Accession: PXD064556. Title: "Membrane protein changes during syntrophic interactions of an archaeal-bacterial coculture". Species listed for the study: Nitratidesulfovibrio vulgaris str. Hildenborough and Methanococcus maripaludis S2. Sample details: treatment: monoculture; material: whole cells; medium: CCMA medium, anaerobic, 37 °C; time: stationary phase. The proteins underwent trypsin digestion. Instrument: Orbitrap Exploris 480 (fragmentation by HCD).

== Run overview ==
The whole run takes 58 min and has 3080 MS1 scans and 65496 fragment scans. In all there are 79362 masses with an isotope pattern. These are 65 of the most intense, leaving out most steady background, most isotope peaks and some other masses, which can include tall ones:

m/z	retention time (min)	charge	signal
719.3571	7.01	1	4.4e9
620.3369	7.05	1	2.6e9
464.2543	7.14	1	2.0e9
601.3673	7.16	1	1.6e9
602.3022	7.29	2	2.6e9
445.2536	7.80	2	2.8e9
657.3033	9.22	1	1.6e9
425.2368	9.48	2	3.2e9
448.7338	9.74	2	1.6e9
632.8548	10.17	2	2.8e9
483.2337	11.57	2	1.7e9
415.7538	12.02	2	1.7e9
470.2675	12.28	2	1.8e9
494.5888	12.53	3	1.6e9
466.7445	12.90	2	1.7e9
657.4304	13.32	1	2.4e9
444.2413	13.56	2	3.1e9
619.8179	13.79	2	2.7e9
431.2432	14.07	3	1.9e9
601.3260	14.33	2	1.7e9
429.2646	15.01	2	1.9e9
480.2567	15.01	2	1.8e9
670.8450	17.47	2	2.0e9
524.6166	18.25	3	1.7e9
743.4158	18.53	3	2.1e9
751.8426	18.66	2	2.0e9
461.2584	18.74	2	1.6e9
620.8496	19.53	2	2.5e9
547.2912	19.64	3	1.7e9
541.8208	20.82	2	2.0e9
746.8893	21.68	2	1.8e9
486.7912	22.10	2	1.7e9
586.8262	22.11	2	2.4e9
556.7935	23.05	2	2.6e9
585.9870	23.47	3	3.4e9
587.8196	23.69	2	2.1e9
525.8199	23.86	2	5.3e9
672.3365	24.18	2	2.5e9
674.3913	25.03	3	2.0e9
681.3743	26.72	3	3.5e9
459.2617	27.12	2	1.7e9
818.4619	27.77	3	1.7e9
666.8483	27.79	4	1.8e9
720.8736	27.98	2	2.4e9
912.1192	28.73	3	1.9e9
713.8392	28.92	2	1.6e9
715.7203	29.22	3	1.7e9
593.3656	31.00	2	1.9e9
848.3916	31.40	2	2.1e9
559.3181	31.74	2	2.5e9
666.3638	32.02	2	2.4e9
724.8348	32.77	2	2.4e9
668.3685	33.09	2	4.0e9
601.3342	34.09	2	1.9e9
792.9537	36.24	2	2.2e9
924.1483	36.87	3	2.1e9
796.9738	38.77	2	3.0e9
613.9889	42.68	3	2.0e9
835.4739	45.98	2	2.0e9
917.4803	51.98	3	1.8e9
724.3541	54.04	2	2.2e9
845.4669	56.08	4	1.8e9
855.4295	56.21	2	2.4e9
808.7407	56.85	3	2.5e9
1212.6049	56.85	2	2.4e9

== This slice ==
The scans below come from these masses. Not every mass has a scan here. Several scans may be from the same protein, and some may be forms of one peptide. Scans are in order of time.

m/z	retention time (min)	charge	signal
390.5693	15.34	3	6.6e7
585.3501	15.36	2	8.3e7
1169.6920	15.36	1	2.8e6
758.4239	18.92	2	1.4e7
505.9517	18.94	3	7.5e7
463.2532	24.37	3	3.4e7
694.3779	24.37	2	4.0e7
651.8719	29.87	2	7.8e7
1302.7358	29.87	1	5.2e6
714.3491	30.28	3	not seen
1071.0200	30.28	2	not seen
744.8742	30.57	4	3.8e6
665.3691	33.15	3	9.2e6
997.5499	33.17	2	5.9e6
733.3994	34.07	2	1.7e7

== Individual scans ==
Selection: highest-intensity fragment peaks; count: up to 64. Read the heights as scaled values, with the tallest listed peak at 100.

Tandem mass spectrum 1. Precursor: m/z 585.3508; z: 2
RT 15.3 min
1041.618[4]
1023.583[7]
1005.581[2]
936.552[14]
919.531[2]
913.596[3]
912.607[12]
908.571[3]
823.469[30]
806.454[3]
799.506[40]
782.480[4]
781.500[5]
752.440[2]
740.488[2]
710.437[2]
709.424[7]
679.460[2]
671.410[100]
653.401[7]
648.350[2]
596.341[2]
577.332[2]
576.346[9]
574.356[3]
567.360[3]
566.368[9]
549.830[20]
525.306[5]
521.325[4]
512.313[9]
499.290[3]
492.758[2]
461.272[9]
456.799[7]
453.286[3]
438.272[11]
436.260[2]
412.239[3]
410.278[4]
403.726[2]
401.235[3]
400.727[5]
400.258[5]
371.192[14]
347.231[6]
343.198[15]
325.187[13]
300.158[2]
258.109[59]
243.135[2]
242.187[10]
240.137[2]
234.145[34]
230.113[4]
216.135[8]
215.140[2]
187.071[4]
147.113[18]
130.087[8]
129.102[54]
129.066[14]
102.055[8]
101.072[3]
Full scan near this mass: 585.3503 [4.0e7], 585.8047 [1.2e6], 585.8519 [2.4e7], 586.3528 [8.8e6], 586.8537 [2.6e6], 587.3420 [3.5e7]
Interpretation: AGEIKPINISK
Chance of being right: 0.99
Protein: DUF22 domain-containing protein (MMP1047, Q6LYE4)
Fragment matches: 101.07: a2; 102.06: imm(E); 129.07: b2; 129.10: y1-H2O; 130.09: y1-NH3; 147.11: y1; 187.07: int(GE); 215.14: int(EI-CO); 216.14: y2-H2O; 230.11: a3; 234.15: y2; 242.19: int(IK); 243.14: int(EI); 258.11: b3; 300.16: int(GEI); 325.19: int(PIN); 343.20: a4; 347.23: y3; 371.19: b4; 400.26: y7++; 403.73: b8-NH3++; 412.24: b8++; 438.27: int(PINI); 453.29: int(KPIN); 456.80: y8++; 461.27: y4; 499.29: b5; 512.31: y9-H2O++; 521.33: y9++; 525.31: int(PINIS); 549.83: y10++; 574.36: y5; 576.35: precursor-H2O++; 596.34: b6; 653.40: y6-H2O; 671.41: y6; 709.42: b7; 781.50: y7-H2O; 782.48: y7-NH3; 799.51: y7; 823.47: b8; 919.53: b9-NH3; 936.55: b9; 1005.58: b10-H2O; 1023.58: b10

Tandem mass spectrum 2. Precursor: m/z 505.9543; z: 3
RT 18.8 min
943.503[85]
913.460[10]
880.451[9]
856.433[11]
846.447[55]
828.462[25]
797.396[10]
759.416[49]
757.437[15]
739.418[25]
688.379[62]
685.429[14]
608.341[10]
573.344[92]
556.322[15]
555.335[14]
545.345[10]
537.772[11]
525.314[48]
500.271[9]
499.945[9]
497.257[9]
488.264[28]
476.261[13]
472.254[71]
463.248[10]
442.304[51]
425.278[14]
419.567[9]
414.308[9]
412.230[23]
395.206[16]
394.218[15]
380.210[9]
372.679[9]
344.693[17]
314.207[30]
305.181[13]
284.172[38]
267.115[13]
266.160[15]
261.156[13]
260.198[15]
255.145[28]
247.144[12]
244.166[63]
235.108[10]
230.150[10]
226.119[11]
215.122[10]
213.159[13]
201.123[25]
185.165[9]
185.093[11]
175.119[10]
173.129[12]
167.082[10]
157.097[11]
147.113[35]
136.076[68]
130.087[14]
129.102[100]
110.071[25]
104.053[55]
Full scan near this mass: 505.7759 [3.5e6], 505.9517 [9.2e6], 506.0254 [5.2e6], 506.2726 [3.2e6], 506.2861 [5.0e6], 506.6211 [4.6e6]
Interpretation: KTVLMPSAYIQHK
Chance of being right: 0.99
Protein: DUF22 domain-containing protein (MMP1047, Q6LYE4)
Fragment matches: 104.05: imm(M); 110.07: imm(H); 129.10: y1-H2O; 130.09: y1-NH3; 136.08: imm(Y); 147.11: y1; 157.10: int(PS-CO); 167.08: int(PS-H2O); 173.13: int(TV-CO); 185.09: int(PS); 185.17: int(VL-CO); 201.12: int(TV); 213.16: int(VL); 230.15: b2; 235.11: int(AY); 266.16: y2-H2O; 284.17: y2; 314.21: int(TVL); 344.69: y5++; 380.21: y6++; 394.22: y3-H2O; 395.21: y3-NH3; 412.23: y3; 414.31: a4; 425.28: b4-NH3; 442.30: b4; 463.25: y8-H2O++; 472.25: y8++; 499.95: precursor-H2O+++; 500.27: precursor-NH3+++; 525.31: y4; 537.77: y9++; 545.35: a5; 555.34: b5-H2O; 556.32: b5-NH3; 573.34: b5; 688.38: y5; 739.42: b7-H2O; 759.42: y6; 828.46: b8; 846.45: y7; 943.50: y8

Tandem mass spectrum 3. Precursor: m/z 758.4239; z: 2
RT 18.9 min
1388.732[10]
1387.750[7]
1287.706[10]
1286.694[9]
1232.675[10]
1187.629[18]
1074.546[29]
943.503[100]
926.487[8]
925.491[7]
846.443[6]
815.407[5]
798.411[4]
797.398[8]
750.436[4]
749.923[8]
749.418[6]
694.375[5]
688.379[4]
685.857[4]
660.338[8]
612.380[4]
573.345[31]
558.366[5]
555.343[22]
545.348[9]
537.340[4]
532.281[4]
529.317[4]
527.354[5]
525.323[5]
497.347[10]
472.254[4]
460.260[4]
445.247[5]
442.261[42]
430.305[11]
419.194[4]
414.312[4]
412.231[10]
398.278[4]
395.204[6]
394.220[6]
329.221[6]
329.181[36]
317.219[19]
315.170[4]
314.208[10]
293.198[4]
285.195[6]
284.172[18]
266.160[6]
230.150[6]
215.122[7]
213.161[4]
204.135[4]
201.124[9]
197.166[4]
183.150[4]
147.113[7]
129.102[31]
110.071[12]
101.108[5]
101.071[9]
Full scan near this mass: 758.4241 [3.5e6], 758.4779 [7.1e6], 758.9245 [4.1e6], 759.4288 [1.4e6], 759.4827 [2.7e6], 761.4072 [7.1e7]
Same neutral mass as scan 2, in a different charge state and at about the same time. Recurring here: that scan's y1, y2, y3, y4, y5, y7, y8 and y8++.
Interpretation: KTVLMPSAYIQHK
Chance of being right: 0.99
Protein: DUF22 domain-containing protein (MMP1047, Q6LYE4)
Fragment matches: 101.07: imm(Q); 101.11: a1; 110.07: imm(H); 129.10: y1-H2O; 147.11: y1; 201.12: int(TV); 213.16: int(VL); 230.15: b2; 266.16: y2-H2O; 284.17: y2; 314.21: int(TVL); 329.22: b3; 394.22: y3-H2O; 395.20: y3-NH3; 412.23: y3; 419.19: int(PSAY); 445.25: int(TVLM); 472.25: y8++; 525.32: y4; 532.28: int(PSAYI); 545.35: a5; 573.35: b5; 660.34: int(PSAYIQ); 685.86: y12-NH3++; 688.38: y5; 694.38: y12++; 749.42: precursor-H2O++; 749.92: precursor-H2O++ isotope; 846.44: y7; 925.49: y8-H2O; 926.49: y8-NH3; 943.50: y8; 1074.55: y9; 1187.63: y10; 1232.68: b11; 1286.69: y11; 1287.71: y11 isotope; 1387.75: y12

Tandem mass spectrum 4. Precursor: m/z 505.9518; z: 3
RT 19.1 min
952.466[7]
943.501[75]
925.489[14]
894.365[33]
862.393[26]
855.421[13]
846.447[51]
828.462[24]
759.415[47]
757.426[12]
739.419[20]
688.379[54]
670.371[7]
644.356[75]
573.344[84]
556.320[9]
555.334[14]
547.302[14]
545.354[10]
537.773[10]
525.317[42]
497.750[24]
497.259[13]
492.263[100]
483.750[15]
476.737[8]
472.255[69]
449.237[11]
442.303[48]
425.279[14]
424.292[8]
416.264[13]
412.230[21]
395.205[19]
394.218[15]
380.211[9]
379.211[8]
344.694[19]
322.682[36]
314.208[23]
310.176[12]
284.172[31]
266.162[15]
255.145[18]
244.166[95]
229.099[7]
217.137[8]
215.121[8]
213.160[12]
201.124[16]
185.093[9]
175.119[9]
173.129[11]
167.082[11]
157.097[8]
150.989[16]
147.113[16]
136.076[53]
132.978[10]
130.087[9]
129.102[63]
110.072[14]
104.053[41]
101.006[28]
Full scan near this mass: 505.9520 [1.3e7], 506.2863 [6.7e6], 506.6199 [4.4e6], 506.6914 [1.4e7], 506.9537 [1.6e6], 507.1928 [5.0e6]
The same neutral mass as scan 3, in a different charge state and at about the same time. Shared peaks include scan 3's y1, y2, y3, y4, y5, y7, y8 and y8++.
Interpretation: KTVLMPSAYIQHK
Chance of being right: 0.99
Protein: DUF22 domain-containing protein (MMP1047, Q6LYE4)
Fragment matches: 104.05: imm(M); 110.07: imm(H); 129.10: y1-H2O; 130.09: y1-NH3; 136.08: imm(Y); 147.11: y1; 157.10: int(PS-CO); 167.08: int(PS-H2O); 173.13: int(TV-CO); 185.09: int(PS); 201.12: int(TV); 213.16: int(VL); 229.10: int(MP); 266.16: y2-H2O; 284.17: y2; 314.21: int(TVL); 344.69: y5++; 379.21: int(IQH); 380.21: y6++; 394.22: y3-H2O; 395.21: y3-NH3; 412.23: y3; 424.29: b4-H2O; 425.28: b4-NH3; 442.30: b4; 472.26: y8++; 525.32: y4; 537.77: y9++; 555.33: b5-H2O; 556.32: b5-NH3; 573.34: b5; 688.38: y5; 739.42: b7-H2O; 757.43: b7; 759.42: y6; 828.46: b8; 846.45: y7; 925.49: y8-H2O; 943.50: y8

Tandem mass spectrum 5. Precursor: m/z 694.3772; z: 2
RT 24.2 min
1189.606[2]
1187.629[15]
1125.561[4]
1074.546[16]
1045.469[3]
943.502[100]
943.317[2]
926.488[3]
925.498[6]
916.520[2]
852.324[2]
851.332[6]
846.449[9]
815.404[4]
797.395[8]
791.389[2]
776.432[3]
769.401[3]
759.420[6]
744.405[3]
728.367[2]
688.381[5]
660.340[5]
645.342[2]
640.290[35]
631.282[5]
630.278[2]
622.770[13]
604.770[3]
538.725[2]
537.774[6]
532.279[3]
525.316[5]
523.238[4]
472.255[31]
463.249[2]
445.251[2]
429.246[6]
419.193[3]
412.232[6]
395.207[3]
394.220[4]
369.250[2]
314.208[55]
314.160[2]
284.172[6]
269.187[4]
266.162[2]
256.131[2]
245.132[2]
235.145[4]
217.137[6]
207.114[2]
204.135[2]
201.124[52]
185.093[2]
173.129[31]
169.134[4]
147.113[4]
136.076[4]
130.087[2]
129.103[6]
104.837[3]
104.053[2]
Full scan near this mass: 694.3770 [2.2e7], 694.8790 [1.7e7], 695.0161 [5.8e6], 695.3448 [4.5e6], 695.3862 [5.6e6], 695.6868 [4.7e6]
Relative to scan 3, this peptide measures about 128.09 Da lighter. Recurring here: that scan's y3, y4, y5, y7, y8, y8++, y9 and y10. Shifted by that mass: scan 3's b3 to 201.12 (b2 here), b5 to 445.25 (b4 here).
Interpretation: TVLMPSAYIQHK
Chance of being right: 0.99
Protein: DUF22 domain-containing protein (MMP1047, Q6LYE4)
Fragment matches: 104.05: imm(M); 129.10: y1-H2O; 130.09: y1-NH3; 136.08: imm(Y); 147.11: y1; 173.13: a2; 185.09: int(PS); 201.12: b2; 217.14: int(LM-CO); 245.13: int(LM); 256.13: int(PSA); 266.16: y2-H2O; 284.17: y2; 314.21: b3; 394.22: y3-H2O; 395.21: y3-NH3; 412.23: y3; 419.19: int(PSAY); 445.25: b4; 463.25: y8-H2O++; 472.26: y8++; 525.32: y4; 532.28: int(PSAYI); 537.77: y9++; 660.34: int(PSAYIQ); 688.38: y5; 759.42: y6; 846.45: y7; 925.50: y8-H2O; 943.50: y8; 1074.55: y9; 1187.63: y10

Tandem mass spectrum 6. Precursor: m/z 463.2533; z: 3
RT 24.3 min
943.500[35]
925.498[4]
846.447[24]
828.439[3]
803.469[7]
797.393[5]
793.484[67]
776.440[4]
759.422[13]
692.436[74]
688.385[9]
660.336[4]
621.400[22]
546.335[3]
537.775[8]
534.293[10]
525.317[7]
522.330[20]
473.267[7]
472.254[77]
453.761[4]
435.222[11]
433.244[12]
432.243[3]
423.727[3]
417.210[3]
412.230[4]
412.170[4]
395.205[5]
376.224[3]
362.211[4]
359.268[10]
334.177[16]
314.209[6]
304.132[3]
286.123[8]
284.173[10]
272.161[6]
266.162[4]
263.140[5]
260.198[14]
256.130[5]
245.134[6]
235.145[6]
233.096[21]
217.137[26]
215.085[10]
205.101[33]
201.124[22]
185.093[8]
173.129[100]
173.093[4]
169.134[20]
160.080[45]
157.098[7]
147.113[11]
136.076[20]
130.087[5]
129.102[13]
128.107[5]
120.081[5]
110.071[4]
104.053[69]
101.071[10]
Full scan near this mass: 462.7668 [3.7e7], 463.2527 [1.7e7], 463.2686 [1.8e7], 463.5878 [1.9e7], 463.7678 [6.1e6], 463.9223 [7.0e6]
Same neutral mass as scan 5, at another charge and at about the same time. Shared peaks include that scan's y3, y4, y5, y6, y7, y8, y8++ and y9++.
Interpretation: TVLMPSAYIQHK
Chance of being right: 0.99
Protein: DUF22 domain-containing protein (MMP1047, Q6LYE4)
Fragment matches: 101.07: imm(Q); 104.05: imm(M); 110.07: imm(H); 129.10: y1-H2O; 130.09: y1-NH3; 136.08: imm(Y); 147.11: y1; 157.10: int(PS-CO); 173.13: a2; 185.09: int(PS); 201.12: b2; 217.14: int(LM-CO); 245.13: int(LM); 256.13: int(PSA); 266.16: y2-H2O; 284.17: y2; 314.21: b3; 395.21: y3-NH3; 412.23: y3; 423.73: y7++; 435.22: int(SAYI); 472.25: y8++; 525.32: y4; 537.78: y9++; 660.34: int(PSAYIQ); 688.39: y5; 759.42: y6; 828.44: y7-H2O; 846.45: y7; 925.50: y8-H2O; 943.50: y8
Likely interfering peptide: MTAVYVLK (2+, m/z 462.77): 233.10: b2; 260.20: y2; 304.13: b3; 359.27: y3; 522.33: y4; 621.40: y5; 692.44: y6; 793.48: y7

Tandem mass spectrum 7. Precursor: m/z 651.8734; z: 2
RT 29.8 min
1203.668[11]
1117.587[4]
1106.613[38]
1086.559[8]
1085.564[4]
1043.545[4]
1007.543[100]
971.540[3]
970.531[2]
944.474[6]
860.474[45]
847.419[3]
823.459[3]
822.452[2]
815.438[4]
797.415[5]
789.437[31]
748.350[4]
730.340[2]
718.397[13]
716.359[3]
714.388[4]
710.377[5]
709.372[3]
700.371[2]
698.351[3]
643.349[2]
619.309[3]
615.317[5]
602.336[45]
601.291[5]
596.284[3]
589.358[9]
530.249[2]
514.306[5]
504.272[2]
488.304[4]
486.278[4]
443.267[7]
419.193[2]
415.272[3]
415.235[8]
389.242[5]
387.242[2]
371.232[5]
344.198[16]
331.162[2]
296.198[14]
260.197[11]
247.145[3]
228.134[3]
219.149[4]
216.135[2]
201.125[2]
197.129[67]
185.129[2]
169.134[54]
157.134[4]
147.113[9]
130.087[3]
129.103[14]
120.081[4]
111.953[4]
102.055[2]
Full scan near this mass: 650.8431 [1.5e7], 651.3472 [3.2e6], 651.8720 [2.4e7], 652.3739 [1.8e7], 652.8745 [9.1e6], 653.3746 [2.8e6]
Interpretation: VPVFAAETVEIK
Chance of being right: 0.99
Protein: DUF22 domain-containing protein (MMP1047, Q6LYE4)
Fragment matches: 102.06: imm(E); 120.08: imm(F); 129.10: y1-H2O; 130.09: y1-NH3; 147.11: y1; 169.13: a2; 197.13: b2; 201.13: int(TV); 219.15: int(VF-CO); 247.15: int(VF); 260.20: y2; 296.20: b3; 344.20: int(PVF); 371.23: y3-H2O; 389.24: y3; 415.24: int(PVFA); 415.27: a4; 419.19: int(FAAE); 443.27: b4; 488.30: y4; 504.27: y9++; 514.31: b5; 589.36: y5; 602.34: y11++; 615.32: int(PVFAAE); 643.35: precursor-NH3++; 714.39: b7; 718.40: y6; 789.44: y7; 797.42: b8-H2O; 815.44: b8; 860.47: y8; 1007.54: y9; 1043.55: b10; 1106.61: y10; 1203.67: y11

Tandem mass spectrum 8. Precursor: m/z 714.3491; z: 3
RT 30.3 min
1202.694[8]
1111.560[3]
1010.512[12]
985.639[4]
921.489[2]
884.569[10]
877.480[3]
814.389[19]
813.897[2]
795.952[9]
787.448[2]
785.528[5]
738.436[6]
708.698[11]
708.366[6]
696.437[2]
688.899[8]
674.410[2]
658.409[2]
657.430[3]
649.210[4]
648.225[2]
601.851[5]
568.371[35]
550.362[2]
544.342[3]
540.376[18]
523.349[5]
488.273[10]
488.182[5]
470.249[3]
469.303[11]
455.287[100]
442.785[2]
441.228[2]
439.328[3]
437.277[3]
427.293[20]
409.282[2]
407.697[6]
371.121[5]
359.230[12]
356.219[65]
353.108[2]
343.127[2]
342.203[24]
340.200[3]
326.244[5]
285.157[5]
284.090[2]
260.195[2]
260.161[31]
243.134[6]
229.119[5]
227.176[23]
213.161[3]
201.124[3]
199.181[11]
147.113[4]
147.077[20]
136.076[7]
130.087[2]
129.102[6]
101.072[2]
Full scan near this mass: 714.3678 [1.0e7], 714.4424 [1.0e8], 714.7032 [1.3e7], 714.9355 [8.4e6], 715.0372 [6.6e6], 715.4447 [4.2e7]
Interpretation: LGNMVSLGEETPVPFEHER
Chance of being right: 0.90
Protein: DUF22 domain-containing protein (MMP1047, Q6LYE4)
Fragment matches: 285.16: b3; 407.70: y6++; 813.90: y14++; 814.39: y6; 1010.51: y8; 1111.56: y9

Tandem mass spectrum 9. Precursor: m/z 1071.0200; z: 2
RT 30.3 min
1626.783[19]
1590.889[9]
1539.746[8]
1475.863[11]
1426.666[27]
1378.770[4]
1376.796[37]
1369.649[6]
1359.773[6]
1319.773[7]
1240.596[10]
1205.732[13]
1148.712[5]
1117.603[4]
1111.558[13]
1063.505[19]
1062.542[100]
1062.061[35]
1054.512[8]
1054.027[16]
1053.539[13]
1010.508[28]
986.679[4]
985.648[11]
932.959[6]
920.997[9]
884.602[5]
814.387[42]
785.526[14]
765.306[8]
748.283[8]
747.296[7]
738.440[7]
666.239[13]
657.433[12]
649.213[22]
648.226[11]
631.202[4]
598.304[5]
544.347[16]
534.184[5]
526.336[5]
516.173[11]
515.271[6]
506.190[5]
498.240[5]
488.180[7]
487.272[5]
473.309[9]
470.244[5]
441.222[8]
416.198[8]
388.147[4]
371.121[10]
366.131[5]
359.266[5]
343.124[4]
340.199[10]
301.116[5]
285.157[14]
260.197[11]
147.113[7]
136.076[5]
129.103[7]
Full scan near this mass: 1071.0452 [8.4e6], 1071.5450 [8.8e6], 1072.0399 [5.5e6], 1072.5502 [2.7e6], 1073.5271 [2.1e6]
Same neutral mass as scan 8, in a different charge state and at about the same time. Shared peaks include scan 8's b3, y6, y8 and y9.
Interpretation: LGNMVSLGEETPVPFEHER
Chance of being right: 0.99
Protein: DUF22 domain-containing protein (MMP1047, Q6LYE4)
Fragment matches: 285.16: b3; 416.20: b4; 441.22: y3; 487.27: a5; 498.24: b5-NH3; 515.27: b5; 814.39: y6; 1010.51: y8; 1111.56: y9; 1240.60: y10; 1369.65: y11; 1426.67: y12; 1539.75: y13; 1626.78: y14
Likely interfering peptide: QGDSYDVGNGYTVKIANVLK (2+, m/z 1071.05): 147.11: y1; 260.20: y2; 301.12: b3; 359.27: y3; 388.15: b4; 473.31: y4; 544.35: y5; 657.43: y6; 666.24: b6; 765.31: b7; 785.53: y7; 884.60: y8; 985.65: y9; 1148.71: y10; 1205.73: y11; 1319.77: y12; 1376.80: y13; 1475.86: y14; 1590.89: y15

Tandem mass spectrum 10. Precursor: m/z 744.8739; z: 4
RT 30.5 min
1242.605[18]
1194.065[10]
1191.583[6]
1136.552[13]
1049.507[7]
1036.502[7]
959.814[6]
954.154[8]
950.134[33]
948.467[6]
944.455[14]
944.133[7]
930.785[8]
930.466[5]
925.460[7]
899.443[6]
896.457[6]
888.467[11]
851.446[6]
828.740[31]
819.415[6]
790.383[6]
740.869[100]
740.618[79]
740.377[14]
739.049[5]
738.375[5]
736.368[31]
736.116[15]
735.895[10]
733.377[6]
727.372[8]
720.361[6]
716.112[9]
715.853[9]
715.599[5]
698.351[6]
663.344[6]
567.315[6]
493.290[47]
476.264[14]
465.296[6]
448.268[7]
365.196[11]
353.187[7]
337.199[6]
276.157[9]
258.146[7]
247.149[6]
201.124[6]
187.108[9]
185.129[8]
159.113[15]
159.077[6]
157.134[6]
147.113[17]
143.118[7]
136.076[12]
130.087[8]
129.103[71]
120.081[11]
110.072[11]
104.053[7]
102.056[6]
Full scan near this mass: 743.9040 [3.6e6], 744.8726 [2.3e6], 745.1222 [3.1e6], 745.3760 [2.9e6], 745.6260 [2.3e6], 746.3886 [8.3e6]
Interpretation: unidentified

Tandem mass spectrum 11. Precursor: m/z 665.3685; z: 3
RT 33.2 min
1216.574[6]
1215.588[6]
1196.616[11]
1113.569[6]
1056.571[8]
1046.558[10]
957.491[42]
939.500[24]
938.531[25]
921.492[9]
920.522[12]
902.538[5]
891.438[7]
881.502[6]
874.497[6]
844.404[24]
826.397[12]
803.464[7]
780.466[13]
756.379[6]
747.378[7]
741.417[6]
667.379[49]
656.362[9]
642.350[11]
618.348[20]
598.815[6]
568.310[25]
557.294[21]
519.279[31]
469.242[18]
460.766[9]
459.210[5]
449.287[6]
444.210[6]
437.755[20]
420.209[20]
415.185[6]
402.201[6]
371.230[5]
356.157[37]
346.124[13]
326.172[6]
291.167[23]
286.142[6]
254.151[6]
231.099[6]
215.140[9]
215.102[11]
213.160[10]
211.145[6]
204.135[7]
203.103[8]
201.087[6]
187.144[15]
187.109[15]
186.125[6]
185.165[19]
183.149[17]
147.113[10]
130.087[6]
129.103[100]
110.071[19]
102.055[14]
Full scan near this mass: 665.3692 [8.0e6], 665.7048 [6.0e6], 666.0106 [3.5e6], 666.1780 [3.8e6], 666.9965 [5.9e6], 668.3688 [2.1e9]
Interpretation: EGTIKEGELVGTIVVLHAE
Chance of being right: 0.99
Protein: DUF22 domain-containing protein (MMP1047, Q6LYE4)
Fragment matches: 102.06: a1; 110.07: imm(H); 201.09: y2-H2O; 356.16: y3; 371.23: int(IKE); 444.21: int(KEGE); 449.29: int(VVLH); 460.77: y9-H2O++; 469.24: y4; 557.29: b11++; 568.31: y5; 598.82: b12-H2O++; 667.38: y6; 780.47: y7; 826.40: b8-H2O; 844.40: b8; 920.52: y9-H2O; 938.53: y9; 957.49: b9; 1196.62: b12-H2O

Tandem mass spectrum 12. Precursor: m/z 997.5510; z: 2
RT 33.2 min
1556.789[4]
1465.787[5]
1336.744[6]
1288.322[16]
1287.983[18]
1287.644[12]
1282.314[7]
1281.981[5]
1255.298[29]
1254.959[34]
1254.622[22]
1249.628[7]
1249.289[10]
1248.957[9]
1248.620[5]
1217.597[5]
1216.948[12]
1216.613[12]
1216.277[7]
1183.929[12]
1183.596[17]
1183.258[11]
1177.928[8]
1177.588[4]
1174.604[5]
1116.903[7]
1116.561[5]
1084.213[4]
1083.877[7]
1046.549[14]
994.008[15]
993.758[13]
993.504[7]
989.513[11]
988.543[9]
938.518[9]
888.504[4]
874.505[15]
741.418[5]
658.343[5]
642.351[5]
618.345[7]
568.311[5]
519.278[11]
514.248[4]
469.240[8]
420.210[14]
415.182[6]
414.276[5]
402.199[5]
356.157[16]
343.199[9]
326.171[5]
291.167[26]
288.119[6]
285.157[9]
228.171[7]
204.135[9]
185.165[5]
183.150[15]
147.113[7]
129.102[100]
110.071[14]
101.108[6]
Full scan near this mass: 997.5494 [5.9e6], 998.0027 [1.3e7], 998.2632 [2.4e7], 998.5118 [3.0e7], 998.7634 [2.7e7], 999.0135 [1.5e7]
Same neutral mass as scan 11, in a different charge state and at about the same time. The peaks in common include that scan's y3, y4, y5 and y9.
Interpretation: EGTIKEGELVGTIVVLHAE
Chance of being right: 0.90
Protein: DUF22 domain-containing protein (MMP1047, Q6LYE4)
Fragment matches: 101.11: imm(K); 110.07: imm(H); 288.12: b3; 356.16: y3; 469.24: y4; 568.31: y5; 658.34: b6; 888.50: b17++; 938.52: y9; 988.54: precursor-H2O++; 1336.74: y13; 1465.79: y14

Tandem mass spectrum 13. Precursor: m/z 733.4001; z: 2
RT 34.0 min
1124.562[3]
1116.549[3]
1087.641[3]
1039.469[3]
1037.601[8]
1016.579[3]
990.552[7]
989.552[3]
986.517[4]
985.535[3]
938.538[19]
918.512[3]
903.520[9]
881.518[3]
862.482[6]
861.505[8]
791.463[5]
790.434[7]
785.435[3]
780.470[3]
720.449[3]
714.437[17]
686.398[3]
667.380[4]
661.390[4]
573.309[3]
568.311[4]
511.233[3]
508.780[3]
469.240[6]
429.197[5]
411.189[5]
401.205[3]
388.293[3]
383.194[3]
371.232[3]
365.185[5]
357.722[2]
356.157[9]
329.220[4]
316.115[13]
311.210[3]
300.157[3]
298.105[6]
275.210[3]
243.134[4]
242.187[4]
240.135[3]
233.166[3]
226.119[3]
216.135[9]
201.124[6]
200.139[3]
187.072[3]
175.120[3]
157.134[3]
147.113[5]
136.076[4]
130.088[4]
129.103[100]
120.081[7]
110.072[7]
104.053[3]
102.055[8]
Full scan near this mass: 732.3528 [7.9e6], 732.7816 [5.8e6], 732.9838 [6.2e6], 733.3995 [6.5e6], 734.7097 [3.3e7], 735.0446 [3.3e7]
Against scan 11, this peptide measures about 528.30 Da lighter. Recurring here: that scan's y3, y4, y5, y6, y7 and y9. Moved by the same mass: that scan's b8 to 316.12 (b3 here), b9 to 429.20 (b4 here).
Interpretation: EGELVGTIVVLHAE
Chance of being right: 0.99
Protein: DUF22 domain-containing protein (MMP1047, Q6LYE4)
Fragment matches: 102.06: a1; 110.07: imm(H); 187.07: b2; 298.11: b3-H2O; 300.16: int(GEL); 316.12: b3; 356.16: y3; 371.23: int(LVGT); 401.21: a4; 411.19: b4-H2O; 429.20: b4; 469.24: y4; 568.31: y5; 667.38: y6; 780.47: y7; 881.52: y8; 938.54: y9; 1037.60: y10

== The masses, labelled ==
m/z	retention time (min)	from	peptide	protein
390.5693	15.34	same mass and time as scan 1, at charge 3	AGEIKPINISK	DUF22 domain-containing protein (Q6LYE4)
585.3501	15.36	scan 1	AGEIKPINISK	DUF22 domain-containing protein (Q6LYE4)
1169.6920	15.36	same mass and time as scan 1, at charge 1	AGEIKPINISK	DUF22 domain-containing protein (Q6LYE4)
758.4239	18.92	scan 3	KTVLMPSAYIQHK	DUF22 domain-containing protein (Q6LYE4)
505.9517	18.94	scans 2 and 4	KTVLMPSAYIQHK	DUF22 domain-containing protein (Q6LYE4)
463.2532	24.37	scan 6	TVLMPSAYIQHK	DUF22 domain-containing protein (Q6LYE4)
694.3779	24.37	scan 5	TVLMPSAYIQHK	DUF22 domain-containing protein (Q6LYE4)
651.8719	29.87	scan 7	VPVFAAETVEIK	DUF22 domain-containing protein (Q6LYE4)
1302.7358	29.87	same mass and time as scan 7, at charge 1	VPVFAAETVEIK	DUF22 domain-containing protein (Q6LYE4)
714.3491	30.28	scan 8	LGNMVSLGEETPVPFEHER	DUF22 domain-containing protein (Q6LYE4)
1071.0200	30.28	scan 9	LGNMVSLGEETPVPFEHER	DUF22 domain-containing protein (Q6LYE4)
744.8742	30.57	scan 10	unknown	-
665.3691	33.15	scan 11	EGTIKEGELVGTIVVLHAE	DUF22 domain-containing protein (Q6LYE4)
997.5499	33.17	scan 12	EGTIKEGELVGTIVVLHAE	DUF22 domain-containing protein (Q6LYE4)
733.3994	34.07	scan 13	EGELVGTIVVLHAE	DUF22 domain-containing protein (Q6LYE4)

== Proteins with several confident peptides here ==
- Scans 1, 2, 3, 4, 5, 6, 7, 8, 9, 11, 12 and 13: 7 peptides of DUF22 domain-containing protein (MMP1047, Q6LYE4). These scans cover residues 32-54, 60-91 and 103-121 of its 121 residues.